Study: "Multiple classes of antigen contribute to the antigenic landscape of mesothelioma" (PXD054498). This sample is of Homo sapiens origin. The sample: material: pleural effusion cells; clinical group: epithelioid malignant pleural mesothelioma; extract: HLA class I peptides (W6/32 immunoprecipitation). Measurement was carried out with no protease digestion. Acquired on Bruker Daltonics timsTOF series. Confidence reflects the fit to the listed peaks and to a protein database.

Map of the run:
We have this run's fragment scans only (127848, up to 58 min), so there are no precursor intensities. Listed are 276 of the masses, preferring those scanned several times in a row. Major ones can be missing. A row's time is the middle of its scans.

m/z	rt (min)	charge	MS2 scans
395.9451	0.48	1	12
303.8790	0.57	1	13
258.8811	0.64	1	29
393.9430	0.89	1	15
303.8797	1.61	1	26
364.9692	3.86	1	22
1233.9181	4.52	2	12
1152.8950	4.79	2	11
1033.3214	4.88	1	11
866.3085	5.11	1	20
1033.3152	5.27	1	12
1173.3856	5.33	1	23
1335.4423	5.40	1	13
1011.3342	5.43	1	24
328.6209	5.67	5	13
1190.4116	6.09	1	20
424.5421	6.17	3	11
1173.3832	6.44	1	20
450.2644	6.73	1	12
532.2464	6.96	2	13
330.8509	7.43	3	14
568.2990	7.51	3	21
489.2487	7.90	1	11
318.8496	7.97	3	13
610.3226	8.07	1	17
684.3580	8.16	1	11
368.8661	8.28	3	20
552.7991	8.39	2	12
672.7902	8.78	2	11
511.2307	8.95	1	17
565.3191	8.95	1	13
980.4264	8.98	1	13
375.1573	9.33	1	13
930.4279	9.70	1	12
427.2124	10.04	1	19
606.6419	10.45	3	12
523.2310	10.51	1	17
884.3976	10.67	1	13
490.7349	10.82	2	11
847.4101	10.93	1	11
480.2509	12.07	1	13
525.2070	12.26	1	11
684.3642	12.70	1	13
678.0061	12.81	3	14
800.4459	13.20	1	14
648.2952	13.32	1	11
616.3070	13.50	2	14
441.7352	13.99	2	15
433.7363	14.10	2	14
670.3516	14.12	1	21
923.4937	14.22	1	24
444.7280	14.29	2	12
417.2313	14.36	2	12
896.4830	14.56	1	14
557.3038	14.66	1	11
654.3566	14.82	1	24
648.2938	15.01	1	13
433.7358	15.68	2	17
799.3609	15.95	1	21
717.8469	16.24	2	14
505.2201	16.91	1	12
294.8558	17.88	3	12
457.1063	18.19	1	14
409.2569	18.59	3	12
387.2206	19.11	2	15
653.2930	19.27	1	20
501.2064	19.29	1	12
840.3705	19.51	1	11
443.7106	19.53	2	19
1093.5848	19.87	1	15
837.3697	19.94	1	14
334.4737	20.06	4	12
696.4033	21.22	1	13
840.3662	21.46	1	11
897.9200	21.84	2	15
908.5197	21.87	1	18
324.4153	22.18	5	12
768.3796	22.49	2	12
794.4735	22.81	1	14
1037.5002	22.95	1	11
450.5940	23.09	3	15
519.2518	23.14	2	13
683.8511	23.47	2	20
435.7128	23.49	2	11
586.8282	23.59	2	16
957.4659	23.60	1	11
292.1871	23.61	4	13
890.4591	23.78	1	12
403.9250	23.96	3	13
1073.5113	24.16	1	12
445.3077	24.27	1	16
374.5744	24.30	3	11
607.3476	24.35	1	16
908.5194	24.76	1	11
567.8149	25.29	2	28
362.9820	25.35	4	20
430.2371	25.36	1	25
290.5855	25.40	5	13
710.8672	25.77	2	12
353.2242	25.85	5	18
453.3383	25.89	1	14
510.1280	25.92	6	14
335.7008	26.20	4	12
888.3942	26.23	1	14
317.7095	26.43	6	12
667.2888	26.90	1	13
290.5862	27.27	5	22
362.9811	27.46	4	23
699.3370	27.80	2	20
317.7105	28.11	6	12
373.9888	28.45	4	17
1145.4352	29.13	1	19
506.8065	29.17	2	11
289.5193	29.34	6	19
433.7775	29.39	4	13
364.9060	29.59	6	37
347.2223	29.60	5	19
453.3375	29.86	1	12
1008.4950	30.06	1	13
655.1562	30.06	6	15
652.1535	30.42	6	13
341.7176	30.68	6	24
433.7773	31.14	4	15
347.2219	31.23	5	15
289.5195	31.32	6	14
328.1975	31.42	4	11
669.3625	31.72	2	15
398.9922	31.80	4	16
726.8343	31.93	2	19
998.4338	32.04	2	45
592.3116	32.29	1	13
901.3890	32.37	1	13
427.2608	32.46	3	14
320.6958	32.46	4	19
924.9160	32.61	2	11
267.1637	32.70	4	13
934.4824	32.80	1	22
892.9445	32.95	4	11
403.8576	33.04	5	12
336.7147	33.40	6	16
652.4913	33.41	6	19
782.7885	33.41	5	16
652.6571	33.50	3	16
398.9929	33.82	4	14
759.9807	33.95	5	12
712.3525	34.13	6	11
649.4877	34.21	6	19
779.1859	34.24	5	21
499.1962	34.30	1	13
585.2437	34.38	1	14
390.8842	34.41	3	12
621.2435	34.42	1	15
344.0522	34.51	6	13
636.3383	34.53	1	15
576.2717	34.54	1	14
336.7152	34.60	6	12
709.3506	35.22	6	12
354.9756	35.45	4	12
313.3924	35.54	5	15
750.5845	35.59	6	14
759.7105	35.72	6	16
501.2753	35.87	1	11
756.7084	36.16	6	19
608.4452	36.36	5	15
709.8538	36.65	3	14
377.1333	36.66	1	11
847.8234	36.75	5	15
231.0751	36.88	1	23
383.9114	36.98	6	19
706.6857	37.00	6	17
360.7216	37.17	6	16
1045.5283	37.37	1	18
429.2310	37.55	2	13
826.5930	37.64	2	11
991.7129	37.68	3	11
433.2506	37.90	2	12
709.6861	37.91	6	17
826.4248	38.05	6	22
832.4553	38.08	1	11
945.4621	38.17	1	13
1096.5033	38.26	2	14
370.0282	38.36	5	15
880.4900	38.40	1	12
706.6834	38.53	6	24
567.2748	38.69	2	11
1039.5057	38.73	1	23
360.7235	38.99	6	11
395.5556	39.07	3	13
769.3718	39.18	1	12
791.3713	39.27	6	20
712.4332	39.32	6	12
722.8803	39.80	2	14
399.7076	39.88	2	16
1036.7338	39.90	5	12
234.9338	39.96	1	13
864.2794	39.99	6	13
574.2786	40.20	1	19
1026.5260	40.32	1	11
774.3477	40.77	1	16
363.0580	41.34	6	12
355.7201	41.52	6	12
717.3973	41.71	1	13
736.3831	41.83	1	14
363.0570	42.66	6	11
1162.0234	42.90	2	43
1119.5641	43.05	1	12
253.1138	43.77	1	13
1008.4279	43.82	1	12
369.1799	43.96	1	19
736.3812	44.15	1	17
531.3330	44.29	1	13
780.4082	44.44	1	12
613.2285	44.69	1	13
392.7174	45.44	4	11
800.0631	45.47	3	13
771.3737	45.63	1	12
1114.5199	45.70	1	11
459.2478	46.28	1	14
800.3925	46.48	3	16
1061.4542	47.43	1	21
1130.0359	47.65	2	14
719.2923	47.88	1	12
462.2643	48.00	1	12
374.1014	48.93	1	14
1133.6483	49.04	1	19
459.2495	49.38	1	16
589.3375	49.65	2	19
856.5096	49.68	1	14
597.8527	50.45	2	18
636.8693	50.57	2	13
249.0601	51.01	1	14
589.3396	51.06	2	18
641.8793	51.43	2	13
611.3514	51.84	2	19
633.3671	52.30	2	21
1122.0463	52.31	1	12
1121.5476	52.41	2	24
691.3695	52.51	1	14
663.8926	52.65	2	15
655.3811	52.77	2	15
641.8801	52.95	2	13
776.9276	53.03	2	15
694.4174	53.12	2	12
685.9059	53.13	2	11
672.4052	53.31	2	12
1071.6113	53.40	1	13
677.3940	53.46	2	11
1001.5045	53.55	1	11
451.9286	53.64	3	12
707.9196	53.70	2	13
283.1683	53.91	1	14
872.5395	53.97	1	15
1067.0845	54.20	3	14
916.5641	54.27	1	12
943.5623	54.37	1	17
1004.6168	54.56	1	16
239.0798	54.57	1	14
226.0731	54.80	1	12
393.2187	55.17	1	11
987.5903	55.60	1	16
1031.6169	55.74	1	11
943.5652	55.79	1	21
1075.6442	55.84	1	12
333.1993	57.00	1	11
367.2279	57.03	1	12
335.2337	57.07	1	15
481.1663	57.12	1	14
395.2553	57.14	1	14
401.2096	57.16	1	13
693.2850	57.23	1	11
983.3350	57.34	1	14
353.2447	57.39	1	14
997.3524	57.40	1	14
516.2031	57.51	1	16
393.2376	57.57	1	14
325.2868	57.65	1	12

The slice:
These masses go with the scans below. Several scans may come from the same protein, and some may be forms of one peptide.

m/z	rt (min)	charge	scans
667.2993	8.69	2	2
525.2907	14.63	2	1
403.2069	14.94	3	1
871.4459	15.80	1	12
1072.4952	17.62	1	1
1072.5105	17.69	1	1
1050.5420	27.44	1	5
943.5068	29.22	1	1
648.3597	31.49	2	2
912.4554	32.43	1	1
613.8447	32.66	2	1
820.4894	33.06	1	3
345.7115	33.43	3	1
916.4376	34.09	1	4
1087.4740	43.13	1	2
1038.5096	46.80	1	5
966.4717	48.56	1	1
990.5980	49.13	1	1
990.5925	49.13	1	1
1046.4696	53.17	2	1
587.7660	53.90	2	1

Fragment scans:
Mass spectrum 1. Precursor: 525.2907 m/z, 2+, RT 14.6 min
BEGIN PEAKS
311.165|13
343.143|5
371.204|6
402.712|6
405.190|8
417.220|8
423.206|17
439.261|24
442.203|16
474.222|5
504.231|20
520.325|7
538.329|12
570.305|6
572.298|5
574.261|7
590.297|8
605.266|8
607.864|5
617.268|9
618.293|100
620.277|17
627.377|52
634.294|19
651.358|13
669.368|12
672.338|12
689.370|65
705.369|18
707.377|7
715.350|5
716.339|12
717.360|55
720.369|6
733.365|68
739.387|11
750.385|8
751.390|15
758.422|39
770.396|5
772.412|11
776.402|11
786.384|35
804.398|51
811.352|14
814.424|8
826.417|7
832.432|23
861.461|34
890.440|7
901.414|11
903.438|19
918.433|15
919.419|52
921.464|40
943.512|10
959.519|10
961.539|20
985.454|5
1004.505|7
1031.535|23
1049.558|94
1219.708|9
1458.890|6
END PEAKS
Matched peaks: {"y6": 627.377, "y7": 758.422, "y8": 921.464, "b3": 423.206, "b5": 634.294, "b6": 733.365, "b7": 861.461, "y7-NH3++": 371.204, "b3-H2O": 405.190, "b5-NH3": 617.268, "b6-H2O": 715.350, "b6-NH3": 716.339, "b8-NH3": 943.512, "a6": 705.369, "internal PNV": 311.165, "internal MPN": 343.143, "internal PNVK": 439.261, "internal MPNV": 442.203, "internal PNVKV": 538.329}
Plausible peptides:
  KYMPNVKVA	high, 99%
Protein: Spliceosome RNA helicase DDX39B (DDX39B, Q13838)

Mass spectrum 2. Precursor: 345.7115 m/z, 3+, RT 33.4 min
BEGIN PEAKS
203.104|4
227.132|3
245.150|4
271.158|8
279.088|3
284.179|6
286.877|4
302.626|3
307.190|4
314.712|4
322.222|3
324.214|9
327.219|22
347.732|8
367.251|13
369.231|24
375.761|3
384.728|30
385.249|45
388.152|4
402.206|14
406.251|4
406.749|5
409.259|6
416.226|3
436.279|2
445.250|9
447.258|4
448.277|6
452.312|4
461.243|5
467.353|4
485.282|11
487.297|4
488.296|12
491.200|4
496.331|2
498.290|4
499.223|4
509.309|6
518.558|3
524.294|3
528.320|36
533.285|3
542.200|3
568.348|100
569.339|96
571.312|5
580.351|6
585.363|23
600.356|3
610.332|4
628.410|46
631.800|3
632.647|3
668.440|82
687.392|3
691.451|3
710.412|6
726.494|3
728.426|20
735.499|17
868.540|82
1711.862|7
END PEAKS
Matched peaks: no ion series assigned
Plausible peptides: unidentified

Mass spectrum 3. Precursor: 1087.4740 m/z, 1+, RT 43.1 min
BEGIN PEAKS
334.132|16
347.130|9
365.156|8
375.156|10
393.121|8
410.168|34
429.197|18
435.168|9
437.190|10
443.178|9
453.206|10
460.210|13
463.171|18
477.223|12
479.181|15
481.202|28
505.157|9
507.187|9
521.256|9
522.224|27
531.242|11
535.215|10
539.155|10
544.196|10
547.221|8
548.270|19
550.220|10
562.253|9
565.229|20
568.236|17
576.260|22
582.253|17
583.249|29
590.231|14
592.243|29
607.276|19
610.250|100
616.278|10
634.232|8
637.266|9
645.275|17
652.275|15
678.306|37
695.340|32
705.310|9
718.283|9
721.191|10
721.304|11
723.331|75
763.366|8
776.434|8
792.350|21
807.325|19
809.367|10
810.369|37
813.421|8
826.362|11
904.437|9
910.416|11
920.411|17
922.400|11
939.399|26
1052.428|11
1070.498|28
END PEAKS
Matched peaks: {"y3": 365.156, "y5": 607.276, "y6": 678.306, "b3": 410.168, "b4": 481.202, "b5": 610.250, "b6": 723.331, "b7": 810.369, "y4-H2O": 460.210, "y5-NH3": 590.231, "y8-H2O": 922.400, "b5-H2O": 592.243, "b6-H2O": 705.310, "b7-H2O": 792.350, "b8-H2O": 920.411, "a4": 453.206, "a5": 582.253, "a6": 695.340, "internal DAEL": 429.197}
Plausible peptides:
  FFDAELSQM	high, 99%
Protein: Keratin, type II cytoskeletal 5 (KRT5, P13647) (or a close relative), a common contaminant

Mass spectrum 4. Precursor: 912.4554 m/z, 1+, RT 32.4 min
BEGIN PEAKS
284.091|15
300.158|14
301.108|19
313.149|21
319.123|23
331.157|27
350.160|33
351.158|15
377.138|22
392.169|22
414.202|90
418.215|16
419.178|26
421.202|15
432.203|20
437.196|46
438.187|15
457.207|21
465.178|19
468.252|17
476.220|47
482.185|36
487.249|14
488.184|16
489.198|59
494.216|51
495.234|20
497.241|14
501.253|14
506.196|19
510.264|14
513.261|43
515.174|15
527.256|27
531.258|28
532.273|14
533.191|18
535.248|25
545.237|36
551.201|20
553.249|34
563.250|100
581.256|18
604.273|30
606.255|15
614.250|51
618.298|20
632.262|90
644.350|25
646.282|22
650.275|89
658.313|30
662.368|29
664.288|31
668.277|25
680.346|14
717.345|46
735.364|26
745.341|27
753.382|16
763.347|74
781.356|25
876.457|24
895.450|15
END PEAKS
Matched peaks: {"y7": 662.368, "b3": 350.160, "b4": 437.196, "b5": 494.216, "b6": 581.256, "b7": 668.277, "b8": 781.356, "y7-H2O": 644.350, "b4-H2O": 419.178, "b6-H2O": 563.250, "b7-H2O": 650.275, "b8-H2O": 763.347, "a6": 553.249, "internal SGSS": 319.123, "internal VSGS": 331.157, "b3 13C": 351.158}
Plausible peptides:
  SYVSGSSLL	high, 99%
Protein: Integrator complex subunit 9 (INTS9, Q9NV88)

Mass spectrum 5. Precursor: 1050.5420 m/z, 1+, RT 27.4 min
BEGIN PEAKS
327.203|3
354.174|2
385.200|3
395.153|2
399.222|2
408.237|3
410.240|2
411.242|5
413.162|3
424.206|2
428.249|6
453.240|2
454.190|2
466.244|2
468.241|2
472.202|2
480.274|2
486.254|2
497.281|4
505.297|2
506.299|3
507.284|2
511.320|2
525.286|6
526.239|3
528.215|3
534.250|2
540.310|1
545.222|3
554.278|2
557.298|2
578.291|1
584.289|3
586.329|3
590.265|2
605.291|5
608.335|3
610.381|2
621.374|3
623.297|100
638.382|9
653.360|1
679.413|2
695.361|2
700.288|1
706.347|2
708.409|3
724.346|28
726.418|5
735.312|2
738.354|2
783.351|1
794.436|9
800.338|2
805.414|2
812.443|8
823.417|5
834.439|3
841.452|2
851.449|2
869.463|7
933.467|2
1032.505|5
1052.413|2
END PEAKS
Matched peaks: {"y4": 413.162, "y5": 526.239, "y6": 623.297, "y7": 724.346, "y8": 823.417, "b3": 327.203, "b4": 428.249, "b6": 638.382, "b8": 812.443, "b9": 869.463, "y4-H2O": 395.153, "y6-H2O": 605.291, "y7-H2O": 706.347, "y8-H2O": 805.414, "y9-H2O": 933.467, "b5-H2O": 507.284, "b8-H2O": 794.436, "b9-H2O": 851.449, "a6": 610.381, "internal PLSS": 385.200, "internal TPLS": 399.222}
Plausible peptides:
  VQVTPLSSGY	high, 99%
Protein: Integrator complex subunit 9 (INTS9, Q9NV88)

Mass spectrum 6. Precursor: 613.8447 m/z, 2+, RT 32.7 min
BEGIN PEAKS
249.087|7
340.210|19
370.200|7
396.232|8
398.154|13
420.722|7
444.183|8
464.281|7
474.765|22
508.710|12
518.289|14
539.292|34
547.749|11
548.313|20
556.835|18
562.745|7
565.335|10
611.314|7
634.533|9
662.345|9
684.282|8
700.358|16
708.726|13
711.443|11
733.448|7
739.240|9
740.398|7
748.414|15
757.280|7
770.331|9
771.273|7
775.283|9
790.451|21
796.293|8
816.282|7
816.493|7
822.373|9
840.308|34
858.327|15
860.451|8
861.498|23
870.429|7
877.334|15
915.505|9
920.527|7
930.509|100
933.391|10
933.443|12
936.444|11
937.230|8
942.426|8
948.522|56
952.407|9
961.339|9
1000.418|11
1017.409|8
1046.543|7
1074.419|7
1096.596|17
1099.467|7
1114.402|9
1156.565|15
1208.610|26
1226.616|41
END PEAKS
Matched peaks: {"y6": 662.345, "y8": 860.451, "b5": 565.335, "b7": 790.451, "b8": 861.498, "b9": 948.522, "b9++": 474.765, "b10++": 548.313, "y10-NH3": 1096.596, "b9-H2O": 930.509, "b10-H2O++": 539.292, "a9": 920.527}
Plausible peptides:
  LPRPTPQASFL	fairly high, 95%
Protein: Disabled homolog 2 (DAB2, P98082)

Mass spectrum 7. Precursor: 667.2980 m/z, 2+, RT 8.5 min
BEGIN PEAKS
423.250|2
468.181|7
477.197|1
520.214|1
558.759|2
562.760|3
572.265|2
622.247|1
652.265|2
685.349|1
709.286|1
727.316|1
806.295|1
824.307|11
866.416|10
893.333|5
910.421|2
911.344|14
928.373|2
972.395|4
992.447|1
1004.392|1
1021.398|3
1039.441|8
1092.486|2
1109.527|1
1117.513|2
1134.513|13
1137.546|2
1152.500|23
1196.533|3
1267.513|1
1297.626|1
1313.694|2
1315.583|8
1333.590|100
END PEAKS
Matched peaks: {"y3": 423.250, "y8": 866.416, "y10": 1109.527, "y11": 1196.533, "b4": 468.181, "b6": 652.265, "b7": 709.286, "b8": 824.307, "b9": 911.344, "b10": 1039.441, "b10++": 520.214, "b11": 1152.500, "y10-NH3": 1092.486, "b8-H2O": 806.295, "b9-H2O": 893.333, "b11-H2O": 1134.513, "precursor": 1333.590, "internal PSGDSK": 572.265}
Plausible peptides:
  HSQDPSGDSKLY	high, 99%
Protein: Transcriptional regulator Kaiso (ZBTB33, Q86T24)

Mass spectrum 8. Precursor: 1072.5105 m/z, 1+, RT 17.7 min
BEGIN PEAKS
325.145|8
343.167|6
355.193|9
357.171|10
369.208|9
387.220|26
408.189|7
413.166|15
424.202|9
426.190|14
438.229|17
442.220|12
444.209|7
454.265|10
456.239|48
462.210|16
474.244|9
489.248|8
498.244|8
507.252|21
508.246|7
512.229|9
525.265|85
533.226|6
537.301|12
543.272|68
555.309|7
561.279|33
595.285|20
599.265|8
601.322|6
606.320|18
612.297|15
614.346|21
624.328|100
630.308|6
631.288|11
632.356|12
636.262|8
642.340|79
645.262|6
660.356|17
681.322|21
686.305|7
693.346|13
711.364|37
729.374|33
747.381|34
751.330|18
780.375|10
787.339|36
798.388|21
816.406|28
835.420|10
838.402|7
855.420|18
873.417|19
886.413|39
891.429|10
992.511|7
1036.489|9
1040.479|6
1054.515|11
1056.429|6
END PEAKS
Matched peaks: {"y4": 413.166, "y5": 512.229, "y6": 599.265, "y7": 686.305, "y8": 787.339, "y9": 886.413, "b4": 387.220, "b5": 474.244, "b6": 561.279, "b7": 660.356, "b8": 747.381, "b10": 891.429, "b5-H2O": 456.239, "b6-H2O": 543.272, "b7-H2O": 642.340, "b8-H2O": 729.374, "b9-H2O": 816.406, "b10-H2O": 873.417, "a7": 632.356, "precursor-H2O": 1054.515}
Plausible peptides:
  SVVTSSVSSGY	high, 99%
Protein: Keratin, type II cytoskeletal 5 (KRT5, P13647) (or a close relative), a common contaminant

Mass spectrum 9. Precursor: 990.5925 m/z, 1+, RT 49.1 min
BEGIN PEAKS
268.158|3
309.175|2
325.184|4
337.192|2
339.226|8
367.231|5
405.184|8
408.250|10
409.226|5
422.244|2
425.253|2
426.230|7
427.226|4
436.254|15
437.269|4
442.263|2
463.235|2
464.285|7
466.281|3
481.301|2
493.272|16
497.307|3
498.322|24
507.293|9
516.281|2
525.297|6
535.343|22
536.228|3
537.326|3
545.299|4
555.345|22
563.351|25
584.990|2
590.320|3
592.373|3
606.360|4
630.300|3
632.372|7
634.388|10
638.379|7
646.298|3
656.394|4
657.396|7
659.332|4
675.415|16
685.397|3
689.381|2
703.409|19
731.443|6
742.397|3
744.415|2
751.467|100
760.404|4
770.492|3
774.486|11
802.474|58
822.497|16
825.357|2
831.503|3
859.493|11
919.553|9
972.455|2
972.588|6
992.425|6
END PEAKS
Matched peaks: {"y5": 498.322, "y6": 555.345, "y8": 751.467, "y9": 822.497, "y10": 919.553, "b5": 436.254, "b6": 493.272, "b7": 590.320, "b8": 703.409, "b9": 802.474, "b10": 859.493, "b8-H2O": 685.397, "a5": 408.250, "a8": 675.415, "a9": 774.486, "a10": 831.503, "precursor-H2O": 972.588, "internal APV": 268.158, "internal APVG": 325.184, "internal VGPL": 367.231, "internal PVGPL": 464.285, "internal PVGPLV": 563.351}
Plausible peptides:
  APAPVGPLVGL	high, 99%
Protein: Disabled homolog 2 (DAB2, P98082)

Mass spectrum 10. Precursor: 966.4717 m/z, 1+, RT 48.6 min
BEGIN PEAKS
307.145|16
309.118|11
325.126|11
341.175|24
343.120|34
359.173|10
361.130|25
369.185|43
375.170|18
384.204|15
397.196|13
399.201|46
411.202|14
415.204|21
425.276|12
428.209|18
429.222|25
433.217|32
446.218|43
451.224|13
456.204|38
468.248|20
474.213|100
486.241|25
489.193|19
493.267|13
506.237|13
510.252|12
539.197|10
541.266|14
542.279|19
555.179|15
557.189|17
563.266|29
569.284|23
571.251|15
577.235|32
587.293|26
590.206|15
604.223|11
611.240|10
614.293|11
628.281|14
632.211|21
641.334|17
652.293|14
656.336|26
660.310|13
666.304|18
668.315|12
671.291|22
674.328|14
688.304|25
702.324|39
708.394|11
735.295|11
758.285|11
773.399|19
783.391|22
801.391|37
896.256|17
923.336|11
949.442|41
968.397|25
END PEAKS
Matched peaks: {"y4": 493.267, "b4": 361.130, "b5": 474.213, "b6": 587.293, "b7": 702.324, "b8": 801.391, "b4-H2O": 343.120, "b5-H2O": 456.204, "b6-H2O": 569.284, "b8-H2O": 783.391, "a5": 446.218, "a7": 674.328, "a8": 773.399, "precursor-NH3": 949.442}
Plausible peptides:
  SESGIIDVF	high, 99%
Protein: Neutral alpha-glucosidase C (GANC, Q8TET4)

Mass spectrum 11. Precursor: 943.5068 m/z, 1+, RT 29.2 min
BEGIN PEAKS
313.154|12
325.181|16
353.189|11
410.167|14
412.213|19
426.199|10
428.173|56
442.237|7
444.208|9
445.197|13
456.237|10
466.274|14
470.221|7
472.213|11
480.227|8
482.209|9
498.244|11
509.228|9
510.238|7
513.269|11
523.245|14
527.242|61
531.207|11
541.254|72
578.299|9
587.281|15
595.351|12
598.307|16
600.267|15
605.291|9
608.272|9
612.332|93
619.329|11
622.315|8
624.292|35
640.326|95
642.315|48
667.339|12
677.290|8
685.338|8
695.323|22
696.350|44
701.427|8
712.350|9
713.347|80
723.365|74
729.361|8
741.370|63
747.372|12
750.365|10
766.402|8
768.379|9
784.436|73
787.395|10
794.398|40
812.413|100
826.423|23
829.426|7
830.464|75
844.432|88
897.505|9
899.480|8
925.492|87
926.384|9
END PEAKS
Matched peaks: {"y6": 619.329, "y7": 747.372, "y8": 844.432, "b3": 325.181, "b4": 412.213, "b5": 527.242, "b6": 640.326, "b7": 741.370, "b8": 812.413, "y7-H2O": 729.361, "y8-H2O": 826.423, "b5-H2O": 509.228, "b6-H2O": 622.315, "b7-H2O": 723.365, "b8-H2O": 794.398, "a6": 612.332, "precursor-H2O": 925.492, "internal PQSD": 428.173, "internal QSDL": 444.208, "internal PQSDL": 541.254}
Plausible peptides:
  VPQSDLTAL	high, 98%
Protein: Protein FAM13A (FAM13A, O94988)

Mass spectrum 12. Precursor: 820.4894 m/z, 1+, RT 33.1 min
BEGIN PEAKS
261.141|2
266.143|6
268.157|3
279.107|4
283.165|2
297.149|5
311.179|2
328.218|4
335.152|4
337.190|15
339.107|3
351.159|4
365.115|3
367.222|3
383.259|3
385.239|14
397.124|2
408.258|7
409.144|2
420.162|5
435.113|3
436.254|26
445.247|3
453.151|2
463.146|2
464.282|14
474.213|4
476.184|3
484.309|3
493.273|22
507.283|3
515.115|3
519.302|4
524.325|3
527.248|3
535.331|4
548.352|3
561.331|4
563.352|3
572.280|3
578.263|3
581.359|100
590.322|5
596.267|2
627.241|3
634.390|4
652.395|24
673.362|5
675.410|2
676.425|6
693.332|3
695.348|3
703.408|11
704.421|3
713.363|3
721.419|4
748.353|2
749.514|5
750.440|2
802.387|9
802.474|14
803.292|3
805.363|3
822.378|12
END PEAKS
Against scan 9, this peptide measures about 170.10 Da lighter. Recurring here: that scan's b5, b6, b7 and b8. Moved by the same mass: that scan's y5 to 328.218 (y3 here), y6 to 385.239 (y4 here), y8 to 581.359 (y6 here), y9 to 652.395 (y7 here).
Matched peaks: {"y3": 328.218, "y4": 385.239, "y5": 484.309, "y6": 581.359, "y7": 652.395, "b4": 337.190, "b5": 436.254, "b6": 493.273, "b7": 590.322, "b8": 703.408, "a5": 408.258, "a8": 675.410, "precursor-H2O": 802.474, "internal PAP": 266.143, "internal PVGPL": 464.282, "b8 13C": 704.421}
Plausible peptides:
  APAPVGPLV	high, 99%
Protein: Disabled homolog 2 (DAB2, P98082)

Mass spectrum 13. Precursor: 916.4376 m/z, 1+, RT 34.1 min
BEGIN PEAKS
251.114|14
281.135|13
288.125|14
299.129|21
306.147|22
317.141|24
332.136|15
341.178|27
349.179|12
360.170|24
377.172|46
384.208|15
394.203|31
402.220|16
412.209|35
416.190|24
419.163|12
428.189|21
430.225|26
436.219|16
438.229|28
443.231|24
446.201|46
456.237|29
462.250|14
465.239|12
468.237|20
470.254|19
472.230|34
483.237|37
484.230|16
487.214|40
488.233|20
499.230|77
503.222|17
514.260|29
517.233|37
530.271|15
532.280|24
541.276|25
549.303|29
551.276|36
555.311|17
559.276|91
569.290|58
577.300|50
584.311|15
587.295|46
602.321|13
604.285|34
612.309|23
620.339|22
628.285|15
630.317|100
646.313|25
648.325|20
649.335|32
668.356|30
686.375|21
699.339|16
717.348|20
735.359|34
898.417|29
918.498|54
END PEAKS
Matched peaks: {"y4": 487.214, "b5": 430.225, "b7": 648.325, "b8": 735.359, "b4-H2O": 341.178, "b6-H2O": 559.276, "b7-H2O": 630.317, "b8-H2O": 717.348, "a7": 620.339, "precursor-H2O": 898.417, "internal SAF": 306.147, "internal SAFA": 377.172}
Plausible peptides:
  GTLSAFASY	fairly high, 95%
Protein: Disabled homolog 2 (DAB2, P98082)

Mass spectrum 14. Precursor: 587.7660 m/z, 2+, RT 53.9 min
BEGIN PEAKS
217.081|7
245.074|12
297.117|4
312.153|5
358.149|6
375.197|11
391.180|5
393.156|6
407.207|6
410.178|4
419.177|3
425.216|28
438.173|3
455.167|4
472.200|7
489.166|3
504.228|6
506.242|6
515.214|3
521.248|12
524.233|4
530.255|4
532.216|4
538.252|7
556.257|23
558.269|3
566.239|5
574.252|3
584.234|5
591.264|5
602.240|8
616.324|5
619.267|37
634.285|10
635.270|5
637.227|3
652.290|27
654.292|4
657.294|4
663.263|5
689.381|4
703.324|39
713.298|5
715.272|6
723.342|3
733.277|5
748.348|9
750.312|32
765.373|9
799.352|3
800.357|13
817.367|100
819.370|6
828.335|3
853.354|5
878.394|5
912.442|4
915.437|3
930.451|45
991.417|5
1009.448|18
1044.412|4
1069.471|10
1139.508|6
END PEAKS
Matched peaks: {"y2": 297.117, "y3": 425.216, "y4": 556.257, "y5": 703.324, "y6": 817.367, "y7": 930.451, "y8++": 530.255, "b2": 245.074, "b3": 358.149, "b4": 472.200, "b5": 619.267, "b6": 750.312, "b7": 878.394, "b8": 1009.448, "y3-H2O": 407.207, "y4-H2O": 538.252, "y6-NH3": 800.357, "y8-H2O++": 521.248, "b4-NH3": 455.167, "b5-NH3": 602.240, "b6-NH3": 733.277, "b8-H2O": 991.417, "a2": 217.081, "a5": 591.264, "internal INF": 375.197, "internal MKM": 391.180, "internal NFM": 393.156, "internal INFM": 506.242}
Plausible peptides:
  DEINFMKMF	high, 99%
Protein: Keratin, type II cytoskeletal 5 (KRT5, P13647) (or a close relative), a common contaminant

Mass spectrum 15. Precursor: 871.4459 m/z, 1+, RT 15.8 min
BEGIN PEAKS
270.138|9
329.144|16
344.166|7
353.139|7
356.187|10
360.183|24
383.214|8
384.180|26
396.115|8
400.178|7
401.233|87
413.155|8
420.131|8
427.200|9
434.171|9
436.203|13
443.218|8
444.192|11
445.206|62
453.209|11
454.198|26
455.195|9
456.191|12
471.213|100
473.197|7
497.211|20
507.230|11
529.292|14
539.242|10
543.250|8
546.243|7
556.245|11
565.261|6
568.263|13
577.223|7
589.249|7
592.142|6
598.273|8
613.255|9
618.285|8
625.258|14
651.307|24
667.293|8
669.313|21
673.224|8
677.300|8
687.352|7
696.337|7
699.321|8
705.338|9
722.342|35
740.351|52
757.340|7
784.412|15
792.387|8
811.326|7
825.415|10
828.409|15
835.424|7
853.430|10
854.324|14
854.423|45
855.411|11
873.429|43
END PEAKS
Matched peaks: {"y4": 401.233, "y5": 529.292, "y7": 687.352, "y8": 784.412, "b5": 471.213, "b6": 568.263, "b7": 669.313, "b8": 740.351, "b5-H2O": 453.209, "b7-H2O": 651.307, "b8-H2O": 722.342, "a5": 443.218, "precursor-H2O": 853.430, "precursor-NH3": 854.423, "internal PTA": 270.138, "internal PTGQ": 384.180}
Plausible peptides:
  SPTGQPTAL	medium, 75%
  NALGDPTAL	very low, 25%
The evidence is split between these peptides.
Protein: Disabled homolog 2 (DAB2, P98082), if the peptide is right

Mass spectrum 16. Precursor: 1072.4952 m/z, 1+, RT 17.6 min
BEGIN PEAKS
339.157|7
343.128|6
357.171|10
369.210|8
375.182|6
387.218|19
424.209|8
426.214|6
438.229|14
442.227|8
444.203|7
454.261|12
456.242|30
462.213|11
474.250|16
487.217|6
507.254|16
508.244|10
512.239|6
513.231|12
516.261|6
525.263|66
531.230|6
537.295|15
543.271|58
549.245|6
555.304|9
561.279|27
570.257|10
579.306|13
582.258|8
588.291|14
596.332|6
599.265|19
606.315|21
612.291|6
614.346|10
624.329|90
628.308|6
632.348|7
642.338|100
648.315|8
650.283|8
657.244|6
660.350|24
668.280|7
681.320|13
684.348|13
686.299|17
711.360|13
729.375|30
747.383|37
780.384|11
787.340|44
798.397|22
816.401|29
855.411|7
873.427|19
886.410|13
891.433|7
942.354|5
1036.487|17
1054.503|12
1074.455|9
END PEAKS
Same precursor as scan 8 and at about the same time. Recurring here: that scan's b7, b8, b10, y5, y6, y7, y8 and y9.
Matched peaks: {"y5": 512.239, "y6": 599.265, "y7": 686.299, "y8": 787.340, "y9": 886.410, "b4": 387.218, "b5": 474.250, "b6": 561.279, "b7": 660.350, "b8": 747.383, "b10": 891.433, "y7-H2O": 668.280, "b5-H2O": 456.242, "b6-H2O": 543.271, "b7-H2O": 642.338, "b8-H2O": 729.375, "b9-H2O": 816.401, "b10-H2O": 873.427, "a7": 632.348, "precursor-H2O": 1054.503, "internal VTSS": 375.182}
Plausible peptides:
  SVVTSSVSSGY	fairly high, 90%
Protein: Keratin, type II cytoskeletal 5 (KRT5, P13647) (or a close relative), a common contaminant

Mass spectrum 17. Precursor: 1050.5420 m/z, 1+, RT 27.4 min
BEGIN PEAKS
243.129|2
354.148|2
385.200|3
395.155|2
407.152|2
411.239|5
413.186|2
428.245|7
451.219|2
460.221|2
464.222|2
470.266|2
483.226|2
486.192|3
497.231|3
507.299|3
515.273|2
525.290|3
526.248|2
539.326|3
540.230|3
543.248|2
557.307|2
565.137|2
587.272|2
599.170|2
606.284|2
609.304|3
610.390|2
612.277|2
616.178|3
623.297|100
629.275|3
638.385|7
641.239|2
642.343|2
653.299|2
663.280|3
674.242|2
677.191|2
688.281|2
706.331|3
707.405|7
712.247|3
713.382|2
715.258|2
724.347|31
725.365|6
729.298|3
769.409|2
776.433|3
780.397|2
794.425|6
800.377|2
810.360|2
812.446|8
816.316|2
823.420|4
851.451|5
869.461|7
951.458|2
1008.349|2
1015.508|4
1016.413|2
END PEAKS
The same precursor as scan 5 and at about the same time. Shared peaks include that scan's b4, b6, b8, b9, y5, y6, y7 and y8.
Matched peaks: {"y5": 526.248, "y6": 623.297, "y7": 724.347, "y8": 823.420, "y9": 951.458, "b4": 428.245, "b5": 525.290, "b6": 638.385, "b8": 812.446, "b9": 869.461, "y4-H2O": 395.155, "y7-H2O": 706.331, "b5-H2O": 507.299, "b7-H2O": 707.405, "b8-H2O": 794.425, "b9-H2O": 851.451, "a6": 610.390, "internal PLSS": 385.200}
Plausible peptides:
  VQVTPLSSGY	high, 99%
Protein: Integrator complex subunit 9 (INTS9, Q9NV88)

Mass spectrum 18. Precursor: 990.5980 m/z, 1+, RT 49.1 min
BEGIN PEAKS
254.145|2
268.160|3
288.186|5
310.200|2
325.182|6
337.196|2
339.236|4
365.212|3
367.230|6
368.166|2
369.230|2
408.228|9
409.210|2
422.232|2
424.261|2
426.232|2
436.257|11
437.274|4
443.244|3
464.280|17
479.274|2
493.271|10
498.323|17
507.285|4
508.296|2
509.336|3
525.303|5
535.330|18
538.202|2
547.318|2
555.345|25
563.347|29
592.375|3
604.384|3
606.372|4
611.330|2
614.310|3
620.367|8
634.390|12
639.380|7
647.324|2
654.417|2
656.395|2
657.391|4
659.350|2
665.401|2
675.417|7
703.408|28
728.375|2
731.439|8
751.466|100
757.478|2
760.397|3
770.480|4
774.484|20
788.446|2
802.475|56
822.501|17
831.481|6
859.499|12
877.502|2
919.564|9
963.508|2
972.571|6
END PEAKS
Same precursor as scan 9 and at about the same time. The peaks in common include scan 9's b8, b9, b10, y5, y6, y8, y9 and y10.
Matched peaks: {"y3": 288.186, "y5": 498.323, "y6": 555.345, "y7": 654.417, "y8": 751.466, "y9": 822.501, "y10": 919.564, "b5": 436.257, "b6": 493.271, "b8": 703.408, "b9": 802.475, "b10": 859.499, "a8": 675.417, "a9": 774.484, "precursor-H2O": 972.571, "internal PVG": 254.145, "internal APV": 268.160, "internal APVG": 325.182, "internal PAPV": 365.212, "internal VGPL": 367.230, "internal PAPVG": 422.232, "internal PVGPL": 464.280, "internal PVGPLV": 563.347}
Plausible peptides:
  APAPVGPLVGL	high, 99%
Protein: Disabled homolog 2 (DAB2, P98082)

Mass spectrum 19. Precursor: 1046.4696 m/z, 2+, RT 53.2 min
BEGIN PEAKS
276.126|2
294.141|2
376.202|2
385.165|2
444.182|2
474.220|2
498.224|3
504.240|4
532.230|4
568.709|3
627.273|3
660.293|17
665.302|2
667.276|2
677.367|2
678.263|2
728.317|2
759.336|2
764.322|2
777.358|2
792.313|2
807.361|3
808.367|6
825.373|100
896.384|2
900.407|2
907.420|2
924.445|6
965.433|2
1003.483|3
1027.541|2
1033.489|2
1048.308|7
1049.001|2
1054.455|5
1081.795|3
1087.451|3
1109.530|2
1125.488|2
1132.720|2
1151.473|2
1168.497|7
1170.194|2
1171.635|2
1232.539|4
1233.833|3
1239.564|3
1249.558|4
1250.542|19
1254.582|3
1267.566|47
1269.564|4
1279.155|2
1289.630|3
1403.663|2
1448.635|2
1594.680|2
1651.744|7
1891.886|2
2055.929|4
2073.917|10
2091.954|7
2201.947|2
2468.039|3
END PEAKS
Matched peaks: {"y2": 294.141, "y4": 498.224, "y5": 627.273, "y6": 728.317, "y7": 825.373, "y8": 924.445, "y10": 1109.530, "b9": 896.384, "b11": 1054.455, "b12": 1168.497, "b13": 1267.566, "b16": 1594.680, "b17": 1651.744, "y7-H2O": 807.361, "y7-NH3": 808.367, "y8-NH3": 907.420, "b8-NH3": 792.313, "b10-H2O": 965.433, "b12-NH3": 1151.473, "b13-H2O": 1249.558, "b13-NH3": 1250.542, "b15-NH3": 1448.635, "a13": 1239.564, "precursor": 2091.954, "internal PTEG": 385.165, "internal PTEGF": 532.230, "internal PTEGFQ": 660.293}
Plausible peptides:
  QGGTFGFNSSANVPTEGFQF	high, 99%
Protein: Importin subunit alpha-3 (KPNA4, O00629)

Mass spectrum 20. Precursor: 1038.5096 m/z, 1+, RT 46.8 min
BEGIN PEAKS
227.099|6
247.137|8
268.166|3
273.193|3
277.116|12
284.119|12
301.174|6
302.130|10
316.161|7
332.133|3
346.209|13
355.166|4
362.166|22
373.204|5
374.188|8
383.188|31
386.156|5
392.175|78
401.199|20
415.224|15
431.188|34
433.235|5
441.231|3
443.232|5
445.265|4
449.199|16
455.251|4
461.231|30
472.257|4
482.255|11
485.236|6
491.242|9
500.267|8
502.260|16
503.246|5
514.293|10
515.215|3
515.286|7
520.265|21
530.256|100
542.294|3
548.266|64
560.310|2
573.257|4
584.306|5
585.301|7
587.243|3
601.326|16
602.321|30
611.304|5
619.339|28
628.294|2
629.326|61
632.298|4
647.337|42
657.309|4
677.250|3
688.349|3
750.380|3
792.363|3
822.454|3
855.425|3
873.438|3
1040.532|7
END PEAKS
Matched peaks: {"y3": 392.175, "y4": 491.242, "y7": 792.363, "b2": 247.137, "b3": 346.209, "b4": 461.231, "b5": 548.266, "b6": 647.337, "b8": 873.438, "y2-H2O": 277.116, "b4-H2O": 443.232, "b5-H2O": 530.256, "b6-H2O": 629.326, "b8-H2O": 855.425, "a4": 433.235, "a5": 520.265, "a6": 619.339, "internal PE": 227.099, "internal VDS-H2O": 284.119, "internal VDS": 302.130, "internal FVD": 362.166, "internal VDSV": 401.199, "internal FVDS": 449.199}
Plausible peptides:
  VFVDSVPEF	high, 99%
Protein: Integrator complex subunit 9 (INTS9, Q9NV88)

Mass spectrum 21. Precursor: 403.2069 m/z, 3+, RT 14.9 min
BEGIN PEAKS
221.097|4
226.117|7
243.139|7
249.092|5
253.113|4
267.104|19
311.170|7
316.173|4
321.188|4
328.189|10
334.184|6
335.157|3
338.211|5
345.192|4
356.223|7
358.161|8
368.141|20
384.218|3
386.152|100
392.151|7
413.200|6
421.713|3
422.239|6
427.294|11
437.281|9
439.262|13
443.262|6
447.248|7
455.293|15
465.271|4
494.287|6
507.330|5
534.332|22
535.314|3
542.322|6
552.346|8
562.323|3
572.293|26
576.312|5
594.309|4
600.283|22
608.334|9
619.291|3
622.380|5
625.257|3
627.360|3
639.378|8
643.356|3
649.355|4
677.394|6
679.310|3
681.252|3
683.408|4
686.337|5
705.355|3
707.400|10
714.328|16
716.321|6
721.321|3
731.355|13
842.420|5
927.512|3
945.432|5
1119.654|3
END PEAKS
Matched peaks: {"y2": 253.113, "y4": 494.287, "y5": 608.334, "y6": 707.400, "b2": 267.104, "b5": 600.283, "b6": 714.328, "b7": 842.420, "b7++": 421.713, "b2-H2O": 249.092, "b3-H2O": 386.152, "b7-NH3++": 413.200, "a5": 572.293, "a6": 686.337, "internal PVN": 311.170, "internal HPV": 334.184, "internal NKI": 356.223, "internal PVNK": 439.262, "internal NKIS": 443.262, "internal VNKI": 455.293, "internal PVNKI": 552.346, "internal PVNKIS": 639.378}
Plausible peptides:
  HEHPVNKISF	high, 99%
Protein: Disabled homolog 2 (DAB2, P98082)

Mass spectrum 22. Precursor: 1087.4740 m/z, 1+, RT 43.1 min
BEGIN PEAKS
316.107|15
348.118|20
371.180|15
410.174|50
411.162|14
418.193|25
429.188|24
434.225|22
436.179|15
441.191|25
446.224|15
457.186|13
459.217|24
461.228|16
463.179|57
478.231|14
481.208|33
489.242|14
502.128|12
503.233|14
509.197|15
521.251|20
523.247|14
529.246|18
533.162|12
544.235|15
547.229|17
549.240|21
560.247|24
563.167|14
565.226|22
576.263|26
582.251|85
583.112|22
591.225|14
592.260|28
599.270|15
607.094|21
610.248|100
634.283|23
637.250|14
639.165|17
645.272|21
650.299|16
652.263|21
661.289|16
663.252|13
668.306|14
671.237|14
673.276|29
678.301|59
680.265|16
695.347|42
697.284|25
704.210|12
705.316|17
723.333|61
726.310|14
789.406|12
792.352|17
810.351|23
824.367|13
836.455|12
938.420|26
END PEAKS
The same precursor as scan 3 and at about the same time. The peaks in common include scan 3's b3, b4, b5, b6, b7 and y6.
Matched peaks: {"y4": 478.231, "y6": 678.301, "b3": 410.174, "b4": 481.208, "b5": 610.248, "b6": 723.333, "b7": 810.351, "b8": 938.420, "y6-NH3": 661.289, "b6-H2O": 705.316, "b7-H2O": 792.352, "a5": 582.251, "a6": 695.347, "internal DAE": 316.107, "internal FDAE": 463.179}
Plausible peptides:
  FFDAELSQM	high, 99%
Protein: Keratin, type II cytoskeletal 5 (KRT5, P13647) (or a close relative), a common contaminant

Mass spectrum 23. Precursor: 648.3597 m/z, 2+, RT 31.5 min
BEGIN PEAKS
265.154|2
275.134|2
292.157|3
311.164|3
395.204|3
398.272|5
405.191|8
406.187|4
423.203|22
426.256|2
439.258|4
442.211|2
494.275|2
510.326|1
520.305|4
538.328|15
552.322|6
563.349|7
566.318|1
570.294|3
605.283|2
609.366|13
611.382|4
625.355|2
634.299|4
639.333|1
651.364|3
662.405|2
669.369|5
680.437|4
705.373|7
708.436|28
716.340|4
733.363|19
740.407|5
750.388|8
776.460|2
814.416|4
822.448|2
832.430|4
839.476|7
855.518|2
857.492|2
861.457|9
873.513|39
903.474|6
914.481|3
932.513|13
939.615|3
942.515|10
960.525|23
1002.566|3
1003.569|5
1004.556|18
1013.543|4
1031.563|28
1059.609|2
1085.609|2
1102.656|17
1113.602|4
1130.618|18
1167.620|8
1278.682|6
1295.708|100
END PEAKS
Relative to scan 1, this peptide measures about 246.14 Da heavier. Shared peaks include that scan's b3, b5, b6 and b7. Moved by the same mass: that scan's y6 to 873.513 (y8 here), y7 to 1004.556 (y9 here), y8 to 1167.620 (y10 here).
Matched peaks: {"y2": 265.154, "y5": 563.349, "y7": 776.460, "y8": 873.513, "y9": 1004.556, "y10": 1167.620, "b3": 423.203, "b5": 634.299, "b6": 733.363, "b7": 861.457, "b8": 960.525, "b9": 1031.563, "b10": 1130.618, "y9-NH3++": 494.275, "b2-NH3": 275.134, "b3-H2O": 405.191, "b6-NH3": 716.340, "b8-H2O": 942.515, "b9-H2O": 1013.543, "b10-NH3": 1113.602, "a3": 395.204, "a6": 705.373, "a9": 1003.569, "precursor": 1295.708, "internal PNV": 311.164, "internal VKVA": 398.272, "internal PNVK": 439.258, "internal MPNV": 442.211, "internal PNVKV": 538.328, "internal PNVKVA": 609.366, "b3-H2O 13C": 406.187}
Plausible peptides:
  KYMPNVKVAVF	high, 99%
Protein: Spliceosome RNA helicase DDX39B (DDX39B, Q13838)

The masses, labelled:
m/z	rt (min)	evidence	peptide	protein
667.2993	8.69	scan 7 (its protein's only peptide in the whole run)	HSQDPSGDSKLY	ZBTB33 (rests on one peptide)
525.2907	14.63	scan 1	KYMPNVKVA	DDX39B
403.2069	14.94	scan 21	HEHPVNKISF	DAB2
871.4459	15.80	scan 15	SPTGQPTAL (uncertain)	DAB2, if the peptide is right
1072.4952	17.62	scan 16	SVVTSSVSSGY	KRT5 (or a close relative), a contaminant
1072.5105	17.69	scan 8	SVVTSSVSSGY	KRT5 (or a close relative), a contaminant
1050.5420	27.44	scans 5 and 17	VQVTPLSSGY	INTS9
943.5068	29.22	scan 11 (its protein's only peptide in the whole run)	VPQSDLTAL	FAM13A (rests on one peptide)
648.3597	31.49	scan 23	KYMPNVKVAVF	DDX39B
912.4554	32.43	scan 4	SYVSGSSLL	INTS9
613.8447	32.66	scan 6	LPRPTPQASFL	DAB2
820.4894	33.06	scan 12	APAPVGPLV	DAB2
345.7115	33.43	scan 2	unknown	-
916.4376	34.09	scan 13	GTLSAFASY	DAB2
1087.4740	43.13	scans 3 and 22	FFDAELSQM	KRT5 (or a close relative), a contaminant
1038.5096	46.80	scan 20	VFVDSVPEF	INTS9
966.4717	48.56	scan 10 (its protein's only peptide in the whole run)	SESGIIDVF	GANC (rests on one peptide)
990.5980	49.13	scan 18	APAPVGPLVGL	DAB2
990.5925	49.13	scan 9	APAPVGPLVGL	DAB2
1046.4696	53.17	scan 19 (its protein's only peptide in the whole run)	QGGTFGFNSSANVPTEGFQF	KPNA4 (rests on one peptide)
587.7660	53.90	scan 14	DEINFMKMF	KRT5 (or a close relative), a contaminant

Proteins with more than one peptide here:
- Scans 1 and 23: 2 peptides of Spliceosome RNA helicase DDX39B (DDX39B, Q13838). These scans cover residues 138-148 of its 428 residues.
- Scans 3, 8, 14, 16 and 22: 3 peptides of Keratin, type II cytoskeletal 5 (KRT5, P13647), a common contaminant. These scans cover residues 298-314 and 492-502 of its 590 residues.
- Scans 4, 5, 17 and 20: 3 peptides of Integrator complex subunit 9 (INTS9, Q9NV88). These scans cover residues 75-83, 209-218 and 235-243 of its 658 residues.
- Scans 6, 9, 12, 13, 18 and 21: 5 peptides of Disabled homolog 2 (DAB2, P98082). These scans cover residues 114-123, 265-275, 491-501 and 677-685 of its 770 residues. Scan 15 may belong here too.